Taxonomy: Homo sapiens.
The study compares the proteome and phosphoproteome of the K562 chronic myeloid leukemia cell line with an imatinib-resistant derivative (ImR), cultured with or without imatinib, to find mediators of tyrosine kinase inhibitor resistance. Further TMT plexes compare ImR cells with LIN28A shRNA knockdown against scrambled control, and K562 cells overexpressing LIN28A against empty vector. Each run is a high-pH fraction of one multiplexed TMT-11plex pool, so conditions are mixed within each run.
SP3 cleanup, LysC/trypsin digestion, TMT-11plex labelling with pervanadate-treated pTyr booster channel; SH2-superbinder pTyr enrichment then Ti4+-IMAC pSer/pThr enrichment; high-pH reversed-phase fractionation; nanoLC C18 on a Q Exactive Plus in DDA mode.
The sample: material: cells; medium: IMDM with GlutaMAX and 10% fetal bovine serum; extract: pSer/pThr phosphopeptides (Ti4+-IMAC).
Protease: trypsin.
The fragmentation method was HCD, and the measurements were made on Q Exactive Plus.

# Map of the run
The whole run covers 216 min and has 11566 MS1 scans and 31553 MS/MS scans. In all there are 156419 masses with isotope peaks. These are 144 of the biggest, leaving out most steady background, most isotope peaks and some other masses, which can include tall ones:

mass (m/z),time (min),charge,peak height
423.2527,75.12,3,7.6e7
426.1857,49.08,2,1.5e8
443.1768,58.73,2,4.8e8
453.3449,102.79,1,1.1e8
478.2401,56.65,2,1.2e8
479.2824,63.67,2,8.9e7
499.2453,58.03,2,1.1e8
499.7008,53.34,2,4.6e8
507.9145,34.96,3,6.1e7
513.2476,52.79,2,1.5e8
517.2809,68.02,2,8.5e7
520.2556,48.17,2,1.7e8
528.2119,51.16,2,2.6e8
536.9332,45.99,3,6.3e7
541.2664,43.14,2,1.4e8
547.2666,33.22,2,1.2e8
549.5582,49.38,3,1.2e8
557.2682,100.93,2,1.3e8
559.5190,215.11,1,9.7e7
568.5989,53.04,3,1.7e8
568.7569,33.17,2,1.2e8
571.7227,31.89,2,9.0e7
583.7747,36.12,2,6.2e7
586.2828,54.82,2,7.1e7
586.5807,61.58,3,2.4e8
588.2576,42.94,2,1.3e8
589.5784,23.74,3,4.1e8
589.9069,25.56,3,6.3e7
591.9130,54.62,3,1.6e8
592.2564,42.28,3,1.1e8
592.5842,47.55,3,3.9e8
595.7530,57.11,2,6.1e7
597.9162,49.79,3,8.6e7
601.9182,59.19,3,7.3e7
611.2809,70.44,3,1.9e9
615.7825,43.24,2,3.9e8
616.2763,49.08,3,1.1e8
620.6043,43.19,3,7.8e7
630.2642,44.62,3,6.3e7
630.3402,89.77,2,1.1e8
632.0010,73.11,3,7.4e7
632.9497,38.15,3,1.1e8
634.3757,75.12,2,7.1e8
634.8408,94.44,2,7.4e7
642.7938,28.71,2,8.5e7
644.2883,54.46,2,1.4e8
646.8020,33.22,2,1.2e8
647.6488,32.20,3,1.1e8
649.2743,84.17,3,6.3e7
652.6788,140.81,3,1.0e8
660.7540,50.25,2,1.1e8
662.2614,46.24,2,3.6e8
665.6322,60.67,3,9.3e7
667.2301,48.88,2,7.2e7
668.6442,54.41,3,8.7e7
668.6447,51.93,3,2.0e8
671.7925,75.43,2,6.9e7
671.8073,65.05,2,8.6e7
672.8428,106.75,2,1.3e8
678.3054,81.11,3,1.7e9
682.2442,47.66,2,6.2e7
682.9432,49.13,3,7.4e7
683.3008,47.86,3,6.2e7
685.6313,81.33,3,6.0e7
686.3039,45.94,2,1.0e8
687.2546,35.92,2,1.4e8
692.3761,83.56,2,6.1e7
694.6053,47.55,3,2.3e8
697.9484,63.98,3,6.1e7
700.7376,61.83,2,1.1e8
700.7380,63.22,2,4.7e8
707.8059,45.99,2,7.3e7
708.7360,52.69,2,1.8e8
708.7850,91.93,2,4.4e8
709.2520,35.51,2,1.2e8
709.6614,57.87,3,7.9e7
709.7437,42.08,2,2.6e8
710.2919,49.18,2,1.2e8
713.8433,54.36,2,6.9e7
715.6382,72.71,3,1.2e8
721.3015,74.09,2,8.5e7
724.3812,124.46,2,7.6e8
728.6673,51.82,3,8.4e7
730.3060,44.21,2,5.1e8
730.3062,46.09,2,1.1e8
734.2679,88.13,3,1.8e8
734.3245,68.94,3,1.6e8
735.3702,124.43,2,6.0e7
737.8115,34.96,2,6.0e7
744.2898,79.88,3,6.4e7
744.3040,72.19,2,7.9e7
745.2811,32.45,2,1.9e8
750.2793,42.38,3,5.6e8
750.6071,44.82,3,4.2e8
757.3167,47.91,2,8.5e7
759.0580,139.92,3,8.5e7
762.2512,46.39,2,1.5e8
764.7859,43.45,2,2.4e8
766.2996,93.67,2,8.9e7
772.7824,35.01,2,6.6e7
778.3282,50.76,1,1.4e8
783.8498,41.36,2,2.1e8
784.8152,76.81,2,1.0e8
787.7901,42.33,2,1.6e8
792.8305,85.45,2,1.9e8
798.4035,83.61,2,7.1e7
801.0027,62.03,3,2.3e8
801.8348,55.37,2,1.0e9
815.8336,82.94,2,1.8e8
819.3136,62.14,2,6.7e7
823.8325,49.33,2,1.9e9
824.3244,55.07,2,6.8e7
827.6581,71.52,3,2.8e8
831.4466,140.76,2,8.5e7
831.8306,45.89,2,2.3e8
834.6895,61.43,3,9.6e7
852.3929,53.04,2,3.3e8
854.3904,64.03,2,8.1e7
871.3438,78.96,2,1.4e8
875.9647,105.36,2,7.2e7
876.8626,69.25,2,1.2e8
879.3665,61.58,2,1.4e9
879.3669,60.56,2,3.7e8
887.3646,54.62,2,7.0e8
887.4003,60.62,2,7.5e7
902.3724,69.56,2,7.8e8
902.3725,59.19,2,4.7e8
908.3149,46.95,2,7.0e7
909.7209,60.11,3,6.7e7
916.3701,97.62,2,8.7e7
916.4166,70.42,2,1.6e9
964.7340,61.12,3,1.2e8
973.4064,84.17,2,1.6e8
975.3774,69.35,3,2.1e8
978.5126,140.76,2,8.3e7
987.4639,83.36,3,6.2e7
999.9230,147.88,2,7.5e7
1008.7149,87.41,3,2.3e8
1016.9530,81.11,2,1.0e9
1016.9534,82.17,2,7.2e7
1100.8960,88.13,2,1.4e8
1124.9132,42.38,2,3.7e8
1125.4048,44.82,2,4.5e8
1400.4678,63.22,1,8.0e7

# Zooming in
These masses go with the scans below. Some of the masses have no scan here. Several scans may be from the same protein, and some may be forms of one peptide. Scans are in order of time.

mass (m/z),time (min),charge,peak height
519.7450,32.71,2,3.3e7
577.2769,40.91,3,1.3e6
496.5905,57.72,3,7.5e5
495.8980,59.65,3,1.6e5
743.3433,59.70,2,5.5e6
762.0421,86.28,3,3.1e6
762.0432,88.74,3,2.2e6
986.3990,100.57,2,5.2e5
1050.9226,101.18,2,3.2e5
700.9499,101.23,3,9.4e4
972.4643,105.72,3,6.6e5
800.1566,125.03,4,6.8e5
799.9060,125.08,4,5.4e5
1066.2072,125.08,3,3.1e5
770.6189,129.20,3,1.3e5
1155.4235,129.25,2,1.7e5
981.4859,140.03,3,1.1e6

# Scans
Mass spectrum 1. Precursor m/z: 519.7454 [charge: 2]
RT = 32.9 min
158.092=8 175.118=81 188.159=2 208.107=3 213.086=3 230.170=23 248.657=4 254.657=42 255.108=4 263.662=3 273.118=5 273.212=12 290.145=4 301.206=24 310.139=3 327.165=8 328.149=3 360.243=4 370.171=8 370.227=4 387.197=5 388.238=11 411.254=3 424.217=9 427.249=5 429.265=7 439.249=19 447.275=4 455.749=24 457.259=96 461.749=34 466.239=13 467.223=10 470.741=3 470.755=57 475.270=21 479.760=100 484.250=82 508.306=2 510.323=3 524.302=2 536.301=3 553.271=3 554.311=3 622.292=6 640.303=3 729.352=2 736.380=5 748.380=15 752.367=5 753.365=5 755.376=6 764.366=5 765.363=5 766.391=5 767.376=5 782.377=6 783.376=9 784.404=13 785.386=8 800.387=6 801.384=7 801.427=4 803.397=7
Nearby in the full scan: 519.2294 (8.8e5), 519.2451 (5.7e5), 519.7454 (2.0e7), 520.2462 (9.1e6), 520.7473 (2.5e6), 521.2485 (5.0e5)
Peak annotations: 158.092 -> y1-17, 175.118 -> y1, 213.086 -> int. PD, 230.170 -> whole tag, 273.118 -> y2-17, 273.212 -> a1, 290.145 -> y2, 301.206 -> b1, 310.139 -> int. PPD, 360.243 -> a2, 370.171 -> y3-17, 370.227 -> b2-18, 387.197 -> y3, 388.238 -> b2, 457.259 -> b3-98, 466.239 -> y4-18, 467.223 -> y4-17, 470.755 -> p-98^2, 484.250 -> y4, 553.271 -> y5-98, 554.311 -> b4-98, 640.303 -> y6-98, 766.391 -> b6-98
Suggested sequence: [+229.1629]-ASS[+79.9663]PPDR (confidence 99%)

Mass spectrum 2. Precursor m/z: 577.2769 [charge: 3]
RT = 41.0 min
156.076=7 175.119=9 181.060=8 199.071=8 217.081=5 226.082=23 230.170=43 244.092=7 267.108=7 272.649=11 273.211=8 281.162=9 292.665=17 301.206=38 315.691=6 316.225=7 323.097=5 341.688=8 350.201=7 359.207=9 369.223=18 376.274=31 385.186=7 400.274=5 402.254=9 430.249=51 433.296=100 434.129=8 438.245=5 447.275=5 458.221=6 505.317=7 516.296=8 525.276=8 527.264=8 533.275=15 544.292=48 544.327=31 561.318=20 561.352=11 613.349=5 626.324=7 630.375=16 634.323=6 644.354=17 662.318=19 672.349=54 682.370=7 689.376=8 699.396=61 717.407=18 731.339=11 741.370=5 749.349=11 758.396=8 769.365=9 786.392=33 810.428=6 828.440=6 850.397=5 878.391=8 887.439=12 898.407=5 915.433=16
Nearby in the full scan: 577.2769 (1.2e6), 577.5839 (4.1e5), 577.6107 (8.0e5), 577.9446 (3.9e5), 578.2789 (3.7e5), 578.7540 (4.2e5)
Peak annotations: 199.071 -> int. ES-18, 217.081 -> int. ES, 226.082 -> int. EN-18, 230.170 -> whole tag, 244.092 -> int. EN, 273.211 -> a1, 301.206 -> b1, 315.691 -> y4-98^2, 359.207 -> y5-98^2, 376.274 -> y1, 402.254 -> a2, 430.249 -> b2, 433.296 -> y2, 516.296 -> a3, 527.264 -> b3-17, 544.292 -> b3, 544.327 -> y3-17, 561.352 -> y3, 630.375 -> y4-98, 644.354 -> a4, 672.349 -> b4, 717.407 -> y5-98, 758.396 -> a5, 769.365 -> b5-17, 786.392 -> b5, 887.439 -> a6, 898.407 -> b6-17, 915.433 -> b6
Suggested sequence: [+229.1629]-AENQNESS[+79.9663]QGK[+229.1629] (confidence 95%)

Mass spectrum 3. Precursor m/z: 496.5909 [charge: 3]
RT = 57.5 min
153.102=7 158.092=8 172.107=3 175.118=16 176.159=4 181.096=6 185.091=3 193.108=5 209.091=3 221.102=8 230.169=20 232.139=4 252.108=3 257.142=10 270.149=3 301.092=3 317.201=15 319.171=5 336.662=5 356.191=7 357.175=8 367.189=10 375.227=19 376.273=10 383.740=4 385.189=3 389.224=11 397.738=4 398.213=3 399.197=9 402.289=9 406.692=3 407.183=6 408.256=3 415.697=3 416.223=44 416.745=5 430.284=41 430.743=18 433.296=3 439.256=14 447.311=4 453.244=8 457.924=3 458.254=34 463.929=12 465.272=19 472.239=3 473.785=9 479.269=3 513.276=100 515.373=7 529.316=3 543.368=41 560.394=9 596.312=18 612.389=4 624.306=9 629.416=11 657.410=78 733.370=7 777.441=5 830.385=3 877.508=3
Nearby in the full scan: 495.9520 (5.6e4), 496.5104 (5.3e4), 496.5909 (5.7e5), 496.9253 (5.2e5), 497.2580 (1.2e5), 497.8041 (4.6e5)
Peak annotations: 158.092 -> y1-17, 175.118 -> y1, 185.091 -> int. PS, 230.169 -> whole tag, 232.139 -> y2, 252.108 -> int. NH, 257.142 -> y5^2, 317.201 -> b1, 319.171 -> y3, 367.189 -> y7-98^2, 389.224 -> b5-17^2, 397.738 -> b5^2, 398.213 -> y4-18, 399.197 -> y4-17, 402.289 -> a2, 416.223 -> y4, 430.284 -> b2, 439.256 -> b6-98^2, 463.929 -> p-98^3, 513.276 -> y5, 515.373 -> a3, 543.368 -> b3, 596.312 -> y6-98, 629.416 -> a4, 657.410 -> b4, 733.370 -> y7-98, 777.441 -> b5-17, 877.508 -> b6-98
Suggested sequence: [+229.1629]-SLLNHT[+79.9663]PPSGR (confidence 99%)

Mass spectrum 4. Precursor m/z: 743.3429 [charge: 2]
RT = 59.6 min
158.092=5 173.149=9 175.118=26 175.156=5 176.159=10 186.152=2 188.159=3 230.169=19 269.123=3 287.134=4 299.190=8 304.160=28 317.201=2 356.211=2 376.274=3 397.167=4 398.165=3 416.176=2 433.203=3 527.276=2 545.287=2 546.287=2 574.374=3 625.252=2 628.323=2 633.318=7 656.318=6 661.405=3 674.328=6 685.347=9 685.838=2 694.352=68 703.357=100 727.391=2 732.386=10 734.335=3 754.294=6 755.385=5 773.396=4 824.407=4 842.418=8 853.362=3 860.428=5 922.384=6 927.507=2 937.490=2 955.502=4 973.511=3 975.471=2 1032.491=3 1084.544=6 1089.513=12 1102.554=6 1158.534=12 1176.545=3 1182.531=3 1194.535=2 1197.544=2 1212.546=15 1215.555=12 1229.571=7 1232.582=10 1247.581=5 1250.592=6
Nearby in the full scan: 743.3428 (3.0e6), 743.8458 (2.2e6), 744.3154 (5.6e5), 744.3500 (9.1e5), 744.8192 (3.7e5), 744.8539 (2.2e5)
Peak annotations: 158.092 -> y1-17, 175.118 -> y1, 230.169 -> whole tag, 287.134 -> y2-17, 304.160 -> y2, 356.211 -> b2-98, 397.167 -> b1, 416.176 -> y3-17, 433.203 -> y3, 527.276 -> b4-98, 546.287 -> y4, 625.252 -> b4, 633.318 -> y5, 656.318 -> b5-98, 694.352 -> p-98^2, 732.386 -> y6, 734.335 -> p-18^2, 754.294 -> b5, 755.385 -> b6-98, 842.418 -> b7-98, 853.362 -> b6, 922.384 -> b7-18, 955.502 -> b8-98, 975.471 -> y8, 1032.491 -> y9, 1084.544 -> b9-98, 1089.513 -> y10, 1182.531 -> b9
Suggested sequence: [+229.1629]-S[+79.9663]GGNEVSIEER (confidence 99%)

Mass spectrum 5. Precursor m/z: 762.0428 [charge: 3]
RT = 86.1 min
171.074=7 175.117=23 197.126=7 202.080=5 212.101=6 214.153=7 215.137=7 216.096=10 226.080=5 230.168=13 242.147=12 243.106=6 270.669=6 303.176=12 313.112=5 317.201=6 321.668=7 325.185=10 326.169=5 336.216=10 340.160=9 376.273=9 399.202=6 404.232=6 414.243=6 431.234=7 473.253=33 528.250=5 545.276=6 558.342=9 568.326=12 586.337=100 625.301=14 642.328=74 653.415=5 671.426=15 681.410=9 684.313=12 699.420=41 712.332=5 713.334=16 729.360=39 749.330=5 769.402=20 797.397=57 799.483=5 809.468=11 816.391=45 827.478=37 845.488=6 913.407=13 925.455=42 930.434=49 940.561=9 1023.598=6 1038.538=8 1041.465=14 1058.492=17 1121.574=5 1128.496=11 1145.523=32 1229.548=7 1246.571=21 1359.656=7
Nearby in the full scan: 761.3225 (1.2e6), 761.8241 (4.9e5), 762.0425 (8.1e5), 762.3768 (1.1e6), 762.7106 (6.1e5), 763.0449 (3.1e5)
Peak annotations: 175.117 -> y1, 197.126 -> int. LT-18, 202.080 -> int. NS, 212.101 -> int. PN, 214.153 -> int. IQ-28, 215.137 -> int. LT, 216.096 -> int. SQ, 230.168 -> whole tag, 242.147 -> int. IQ, 243.106 -> int. QN, 303.176 -> y2, 317.201 -> b1, 321.668 -> y5^2, 340.160 -> int. PNQ, 404.232 -> b2, 431.234 -> y3, 473.253 -> b3-98, 528.250 -> y4-17, 545.276 -> y4, 586.337 -> b4-98, 625.301 -> y5-17, 642.328 -> y5, 684.313 -> b4, 699.420 -> b5-98, 712.332 -> y6-17, 729.360 -> y6, 769.402 -> a5, 797.397 -> b5, 816.391 -> y7, 827.478 -> b6-98, 913.407 -> y8-17, 925.455 -> b6, 930.434 -> y8, 940.561 -> b7-98, 1038.538 -> b7, 1041.465 -> y9-17, 1058.492 -> y9, 1121.574 -> b8-18, 1128.496 -> y10-17, 1145.523 -> y10, 1229.548 -> y11-17, 1246.571 -> y11, 1359.656 -> y12
Suggested sequence: [+229.1629]-SSS[+79.9663]LIQLTSQNSSPNQQR (confidence 95%)

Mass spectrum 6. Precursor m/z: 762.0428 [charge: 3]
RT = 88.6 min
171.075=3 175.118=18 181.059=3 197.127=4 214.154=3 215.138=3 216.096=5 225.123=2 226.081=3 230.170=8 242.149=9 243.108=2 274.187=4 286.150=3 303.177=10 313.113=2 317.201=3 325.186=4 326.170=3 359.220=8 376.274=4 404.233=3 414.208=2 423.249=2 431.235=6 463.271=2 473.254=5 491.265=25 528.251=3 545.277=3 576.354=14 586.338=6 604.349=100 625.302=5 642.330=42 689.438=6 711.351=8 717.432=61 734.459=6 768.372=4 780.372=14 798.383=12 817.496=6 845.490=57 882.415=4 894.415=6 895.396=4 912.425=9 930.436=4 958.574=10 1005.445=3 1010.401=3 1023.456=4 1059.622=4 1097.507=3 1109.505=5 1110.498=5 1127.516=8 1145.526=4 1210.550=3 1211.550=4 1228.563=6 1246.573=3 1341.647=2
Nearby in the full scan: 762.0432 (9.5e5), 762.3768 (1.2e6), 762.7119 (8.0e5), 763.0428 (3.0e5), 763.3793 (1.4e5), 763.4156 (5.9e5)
Same precursor as scan 5, but 2 min later. A modification may sit on another residue here, which would move the fragments between the two sites. Shared peaks include scan 5's b1, b2, y1, y2, y3, y4 and y5.
Peak annotations: 175.118 -> y1, 197.127 -> int. LT-18, 214.154 -> int. IQ-28, 215.138 -> int. LT, 216.096 -> int. SQ, 230.170 -> whole tag, 242.149 -> int. IQ, 243.108 -> int. QN, 286.150 -> y2-17, 303.177 -> y2, 317.201 -> b1, 404.233 -> b2, 414.208 -> y3-17, 431.235 -> y3, 463.271 -> a3, 473.254 -> b3-18, 491.265 -> b3, 528.251 -> y4-17, 545.277 -> y4, 576.354 -> a4, 586.338 -> b4-18, 604.349 -> b4, 625.302 -> y5-17, 642.330 -> y5, 689.438 -> a5, 711.351 -> y6-98, 717.432 -> b5, 798.383 -> y7-98, 817.496 -> a6, 845.490 -> b6, 912.425 -> y8-98, 958.574 -> b7, 1010.401 -> y8, 1059.622 -> b8, 1127.516 -> y10-98, 1228.563 -> y11-98, 1341.647 -> y12-98
Suggested sequence: [+229.1629]-SSSLIQLTSQNSS[+79.9663]PNQQR (confidence 95%)

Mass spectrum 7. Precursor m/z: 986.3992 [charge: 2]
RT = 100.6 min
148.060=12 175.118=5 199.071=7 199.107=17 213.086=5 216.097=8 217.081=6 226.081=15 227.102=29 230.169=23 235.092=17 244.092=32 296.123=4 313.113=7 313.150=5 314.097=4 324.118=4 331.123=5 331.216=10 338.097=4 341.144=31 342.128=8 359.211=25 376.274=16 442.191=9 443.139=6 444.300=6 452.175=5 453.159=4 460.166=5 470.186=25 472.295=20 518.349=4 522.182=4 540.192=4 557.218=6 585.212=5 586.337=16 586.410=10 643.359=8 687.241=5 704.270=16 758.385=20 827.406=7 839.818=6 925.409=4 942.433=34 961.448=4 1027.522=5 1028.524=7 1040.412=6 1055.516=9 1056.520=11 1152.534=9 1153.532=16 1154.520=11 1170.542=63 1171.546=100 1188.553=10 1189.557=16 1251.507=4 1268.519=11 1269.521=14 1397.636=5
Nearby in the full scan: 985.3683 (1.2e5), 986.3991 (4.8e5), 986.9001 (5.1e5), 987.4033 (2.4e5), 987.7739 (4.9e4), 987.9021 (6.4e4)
Peak annotations: 148.060 -> y1, 217.081 -> y2-18, 230.169 -> whole tag, 235.092 -> y2, 313.113 -> int. NES-18, 324.118 -> int. DPE-18, 331.123 -> int. NES, 331.216 -> a1, 341.144 -> int. PEN, 342.128 -> int. DPE, 359.211 -> b1, 444.300 -> a2, 460.166 -> y4-18, 470.186 -> int. PENE, 472.295 -> b2, 557.218 -> int. PENES, 586.337 -> b3, 643.359 -> b4, 687.241 -> y6-17, 704.270 -> y6, 758.385 -> b5, 827.406 -> b6-98, 942.433 -> b7-98, 1040.412 -> b7, 1055.516 -> b8-98, 1056.520 -> b8-98+i, 1170.542 -> b9-98, 1268.519 -> b9, 1269.521 -> b9+i
Suggested sequence: [+229.1629]-ELNGDS[+79.9663]DLDPENESE (confidence 99%)

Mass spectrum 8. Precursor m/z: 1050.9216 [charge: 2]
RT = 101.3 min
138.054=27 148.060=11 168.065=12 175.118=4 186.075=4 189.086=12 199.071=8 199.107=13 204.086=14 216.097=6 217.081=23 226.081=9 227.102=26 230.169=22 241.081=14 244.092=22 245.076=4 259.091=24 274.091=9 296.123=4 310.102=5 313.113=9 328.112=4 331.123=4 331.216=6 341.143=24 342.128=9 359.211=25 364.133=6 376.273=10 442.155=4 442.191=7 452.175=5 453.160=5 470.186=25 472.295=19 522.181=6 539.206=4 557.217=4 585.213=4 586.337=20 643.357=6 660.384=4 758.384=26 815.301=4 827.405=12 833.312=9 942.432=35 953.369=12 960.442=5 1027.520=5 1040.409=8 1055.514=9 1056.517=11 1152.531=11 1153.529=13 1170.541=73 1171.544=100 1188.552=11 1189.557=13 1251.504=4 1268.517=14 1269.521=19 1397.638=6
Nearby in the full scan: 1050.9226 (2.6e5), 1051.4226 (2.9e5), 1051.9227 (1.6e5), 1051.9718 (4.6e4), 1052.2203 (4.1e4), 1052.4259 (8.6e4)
Relative to scan 7, the neutral mass is about 129.04 Da heavier. The peaks in common include scan 7's b1, b2, b3, b4, b5, b7, b9 and y1. Moved by the same mass: that scan's y2 to 364.133 (y3 here), y6 to 833.312 (y7 here).
Peak annotations: 148.060 -> y1, 230.169 -> whole tag, 259.091 -> y2-18, 313.113 -> int. NES-18, 331.123 -> int. NES, 331.216 -> a1, 341.143 -> int. PEN, 342.128 -> int. DPE, 359.211 -> b1, 364.133 -> y3, 470.186 -> int. PENE, 472.295 -> b2, 557.217 -> int. PENES, 586.337 -> b3, 643.357 -> b4, 758.384 -> b5, 815.301 -> y7-18, 827.405 -> b6-98, 833.312 -> y7, 942.432 -> b7-98, 1040.409 -> b7, 1055.514 -> b8-98, 1056.517 -> b8-98+i, 1170.541 -> b9-98, 1171.544 -> b9-98+i, 1268.517 -> b9, 1269.521 -> b9+i
Suggested sequence: [+229.1629]-ELNGDS[+79.9663]DLDPENESEE (confidence 99%)

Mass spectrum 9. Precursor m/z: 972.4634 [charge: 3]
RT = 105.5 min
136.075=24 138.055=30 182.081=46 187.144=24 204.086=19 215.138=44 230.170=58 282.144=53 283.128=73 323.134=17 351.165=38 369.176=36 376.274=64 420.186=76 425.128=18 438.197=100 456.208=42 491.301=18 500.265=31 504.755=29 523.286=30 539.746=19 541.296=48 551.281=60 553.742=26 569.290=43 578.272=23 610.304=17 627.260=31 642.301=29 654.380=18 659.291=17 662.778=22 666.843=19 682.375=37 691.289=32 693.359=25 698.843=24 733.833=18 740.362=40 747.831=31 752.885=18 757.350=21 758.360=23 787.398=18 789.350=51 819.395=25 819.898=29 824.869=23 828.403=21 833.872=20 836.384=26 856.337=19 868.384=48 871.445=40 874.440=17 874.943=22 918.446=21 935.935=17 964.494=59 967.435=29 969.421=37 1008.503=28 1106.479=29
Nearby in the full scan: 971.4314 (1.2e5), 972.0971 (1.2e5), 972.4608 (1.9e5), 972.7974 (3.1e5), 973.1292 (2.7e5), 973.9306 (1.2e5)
Peak annotations: 136.075 -> Imm-Y, 182.081 -> y1, 187.144 -> int. LT-28, 215.138 -> int. LT, 230.170 -> whole tag, 282.144 -> int. PPS, 283.128 -> y2, 369.176 -> int. PPSS, 456.208 -> int. PPSSS, 500.265 -> b3-98, 504.755 -> b8-98^2, 553.742 -> b8^2, 569.290 -> int. PPSSSI, 578.272 -> b9-98^2, 627.260 -> b9^2, 642.301 -> b11-98^2, 662.778 -> b10^2, 691.289 -> b11^2, 698.843 -> b12-98^2, 747.831 -> b12^2, 758.360 -> b6-98, 789.350 -> b13-18^2, 824.869 -> b14-18^2, 828.403 -> b15-98^2, 833.872 -> b14^2, 856.337 -> b6, 868.384 -> b15-18^2, 871.445 -> b7-98, 964.494 -> y9, 967.435 -> b17-18^2, 969.421 -> b7, 1008.503 -> b8-98, 1106.479 -> b8
Suggested sequence: [+229.1629]-SNS[+79.9663]SGNLHM[+15.9949]AGLTASPTPPSSSIITY (confidence 45%) or [+229.1629]-S[+79.9663]NSSGNLHM[+15.9949]AGLTASPTPPSSSIITY (confidence 35%) or [+229.1629]-SNSS[+79.9663]GNLHM[+15.9949]AGLTASPTPPSSSIITY (confidence 20%)
Same sequence; the site is what is uncertain.

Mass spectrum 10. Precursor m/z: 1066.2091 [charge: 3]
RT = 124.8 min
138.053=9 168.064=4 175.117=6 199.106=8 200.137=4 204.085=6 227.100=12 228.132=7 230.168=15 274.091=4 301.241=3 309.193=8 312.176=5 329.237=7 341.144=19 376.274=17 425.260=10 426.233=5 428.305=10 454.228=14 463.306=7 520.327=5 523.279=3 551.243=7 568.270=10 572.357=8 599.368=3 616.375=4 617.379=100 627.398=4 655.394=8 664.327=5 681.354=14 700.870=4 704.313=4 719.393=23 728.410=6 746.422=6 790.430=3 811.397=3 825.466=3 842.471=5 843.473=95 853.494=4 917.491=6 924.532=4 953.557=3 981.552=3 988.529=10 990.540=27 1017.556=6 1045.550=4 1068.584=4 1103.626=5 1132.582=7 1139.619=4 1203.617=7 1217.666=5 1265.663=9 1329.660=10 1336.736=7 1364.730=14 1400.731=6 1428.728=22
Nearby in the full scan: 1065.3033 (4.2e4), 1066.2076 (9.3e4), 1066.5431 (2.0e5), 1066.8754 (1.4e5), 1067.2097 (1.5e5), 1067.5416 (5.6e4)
Peak annotations: 199.106 -> int. PT, 200.137 -> int. NL-28, 227.100 -> int. PE, 228.132 -> int. NL, 230.168 -> whole tag, 301.241 -> a1, 309.193 -> y4^2, 329.237 -> b1, 341.144 -> int. PEN, 376.274 -> y1, 428.305 -> b2, 454.228 -> int. PENL, 463.306 -> y2, 520.327 -> y3, 568.270 -> int. PENLN, 572.357 -> b4, 599.368 -> y4-18, 617.379 -> y4, 655.394 -> b5-64, 681.354 -> int. PENLNL, 719.393 -> b5, 728.410 -> y5-18, 746.422 -> y5, 825.466 -> y6-18, 843.473 -> y6, 853.494 -> b7-64, 917.491 -> b7, 924.532 -> b8-64, 981.552 -> b9-64, 988.529 -> b8, 990.540 -> y7, 1017.556 -> a9, 1045.550 -> b9, 1068.584 -> b10-64, 1103.626 -> y8, 1132.582 -> b10, 1139.619 -> b11-64, 1203.617 -> b11, 1217.666 -> y9, 1329.660 -> b13-98, 1428.728 -> b14-98
Suggested sequence: [+229.1629]-VVGSM[+15.9949]PTAGSAGS[+79.9663]VPENLNLFPEPGSK[+229.1629] (confidence 99%)

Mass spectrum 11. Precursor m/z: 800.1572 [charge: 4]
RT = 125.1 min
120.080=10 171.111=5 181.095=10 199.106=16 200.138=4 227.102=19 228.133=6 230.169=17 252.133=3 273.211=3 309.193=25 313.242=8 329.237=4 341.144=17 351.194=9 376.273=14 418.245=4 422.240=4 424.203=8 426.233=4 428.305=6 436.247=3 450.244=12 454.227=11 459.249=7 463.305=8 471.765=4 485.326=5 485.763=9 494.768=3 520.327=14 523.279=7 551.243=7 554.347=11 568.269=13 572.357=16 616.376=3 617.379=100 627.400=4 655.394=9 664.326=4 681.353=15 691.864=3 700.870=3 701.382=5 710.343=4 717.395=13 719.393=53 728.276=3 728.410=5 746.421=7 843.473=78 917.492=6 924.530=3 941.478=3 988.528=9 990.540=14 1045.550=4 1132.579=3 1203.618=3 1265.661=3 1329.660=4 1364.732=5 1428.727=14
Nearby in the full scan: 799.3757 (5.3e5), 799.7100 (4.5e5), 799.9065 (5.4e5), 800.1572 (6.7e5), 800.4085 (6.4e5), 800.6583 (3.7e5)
Peak annotations: 120.080 -> Imm-F, 171.111 -> int. PT-28, 181.095 -> int. PT-18, 199.106 -> int. PT, 200.138 -> int. NL-28, 227.102 -> int. PE, 228.133 -> int. NL, 230.169 -> whole tag, 309.193 -> y4^2, 329.237 -> b1, 341.144 -> int. PEN, 376.273 -> y1, 422.240 -> y6^2, 428.305 -> b2, 454.227 -> int. PENL, 463.305 -> y2, 485.326 -> b3, 520.327 -> y3, 554.347 -> b4-18, 568.269 -> int. PENLN, 572.357 -> b4, 617.379 -> y4, 655.394 -> b5-64, 681.353 -> int. PENLNL, 701.382 -> b5-18, 719.393 -> b5, 728.410 -> y5-18, 746.421 -> y5, 843.473 -> y6, 917.492 -> b7, 924.530 -> b8-64, 988.528 -> b8, 990.540 -> y7, 1045.550 -> b9, 1132.579 -> b10, 1203.618 -> b11, 1329.660 -> b13-98, 1428.727 -> b14-98
Suggested sequence: [+229.1629]-VVGSM[+15.9949]PTAGSAGS[+79.9663]VPENLNLFPEPGSK[+229.1629] with an M+1 precursor (confidence 98%)

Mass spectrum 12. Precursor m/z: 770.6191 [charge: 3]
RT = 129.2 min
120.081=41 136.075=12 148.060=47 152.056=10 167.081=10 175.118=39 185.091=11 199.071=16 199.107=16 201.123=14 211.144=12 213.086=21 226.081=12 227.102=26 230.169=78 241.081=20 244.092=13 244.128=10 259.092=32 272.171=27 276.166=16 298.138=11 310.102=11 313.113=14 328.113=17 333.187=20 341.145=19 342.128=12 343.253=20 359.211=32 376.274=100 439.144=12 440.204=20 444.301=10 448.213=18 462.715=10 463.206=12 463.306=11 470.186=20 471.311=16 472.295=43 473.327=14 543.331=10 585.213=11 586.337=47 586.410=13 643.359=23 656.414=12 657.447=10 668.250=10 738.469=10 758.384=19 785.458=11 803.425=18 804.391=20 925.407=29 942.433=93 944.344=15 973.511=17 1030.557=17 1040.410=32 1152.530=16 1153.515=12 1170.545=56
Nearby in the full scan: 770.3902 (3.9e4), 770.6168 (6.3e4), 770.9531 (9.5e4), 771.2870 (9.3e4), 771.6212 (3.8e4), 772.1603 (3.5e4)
Compared with scan 8, the neutral mass is about 209.01 Da heavier. The peaks in common include that scan's b1, b2, b3, b4, b5, b7 and y1.
Peak annotations: 148.060 -> y1, 230.169 -> whole tag, 259.092 -> y2-18, 341.145 -> int. PEN, 342.128 -> int. DPE, 359.211 -> b1, 444.301 -> a2, 470.186 -> int. PENE, 472.295 -> b2, 586.337 -> b3, 643.359 -> b4, 758.384 -> b5, 942.433 -> b7-98, 944.344 -> y8-98, 1040.410 -> b7, 1170.545 -> b9-98
Suggested sequence: [+229.1629]-ELNGDS[+79.9663]DLDPENES[+79.9663]EEE (confidence 99%)

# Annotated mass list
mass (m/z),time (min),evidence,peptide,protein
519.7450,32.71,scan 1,[+229.1629]-ASS[+79.9663]PPDR,ARGLU1
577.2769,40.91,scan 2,[+229.1629]-AENQNESS[+79.9663]QGK[+229.1629],TLK1
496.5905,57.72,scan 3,[+229.1629]-SLLNHT[+79.9663]PPSGR,TLK1
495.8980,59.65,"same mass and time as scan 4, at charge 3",[+229.1629]-S[+79.9663]GGNEVSIEER,WDR43
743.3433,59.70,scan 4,[+229.1629]-S[+79.9663]GGNEVSIEER,WDR43
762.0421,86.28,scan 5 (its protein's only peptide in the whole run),[+229.1629]-SSS[+79.9663]LIQLTSQNSSPNQQR,CPSF4 (rests on one peptide)
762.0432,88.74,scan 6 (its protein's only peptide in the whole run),[+229.1629]-SSSLIQLTSQNSS[+79.9663]PNQQR,CPSF4 (rests on one peptide)
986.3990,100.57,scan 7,[+229.1629]-ELNGDS[+79.9663]DLDPENESE,WDR43
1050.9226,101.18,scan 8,[+229.1629]-ELNGDS[+79.9663]DLDPENESEE,WDR43
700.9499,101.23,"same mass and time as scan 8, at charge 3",[+229.1629]-ELNGDS[+79.9663]DLDPENESEE,WDR43
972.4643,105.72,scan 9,[+229.1629]-SNS[+79.9663]SGNLHM[+15.9949]AGLTASPTPPSSSIITY (site uncertain),TLK1
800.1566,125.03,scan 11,[+229.1629]-VVGSM[+15.9949]PTAGSAGS[+79.9663]VPENLNLFPEPGSK[+229.1629] with an M+1 precursor,SMAP2
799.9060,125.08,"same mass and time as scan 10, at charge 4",[+229.1629]-VVGSM[+15.9949]PTAGSAGS[+79.9663]VPENLNLFPEPGSK[+229.1629],SMAP2
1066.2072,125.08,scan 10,[+229.1629]-VVGSM[+15.9949]PTAGSAGS[+79.9663]VPENLNLFPEPGSK[+229.1629],SMAP2
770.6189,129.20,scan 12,[+229.1629]-ELNGDS[+79.9663]DLDPENES[+79.9663]EEE,WDR43
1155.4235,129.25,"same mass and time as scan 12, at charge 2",[+229.1629]-ELNGDS[+79.9663]DLDPENES[+79.9663]EEE,WDR43
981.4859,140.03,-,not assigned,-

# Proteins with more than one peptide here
- Scans 2, 3 and 9: 3 peptides of Serine/threonine-protein kinase tousled-like 1 (TLK1, Q9UKI8). These scans cover residues 33-43, 127-137 and 741-766 of its 766 residues.
- Scans 4, 7, 8 and 12: 4 peptides of WD repeat-containing protein 43 (WDR43, Q15061). These scans cover residues 431-441 and 661-677 of its 677 residues.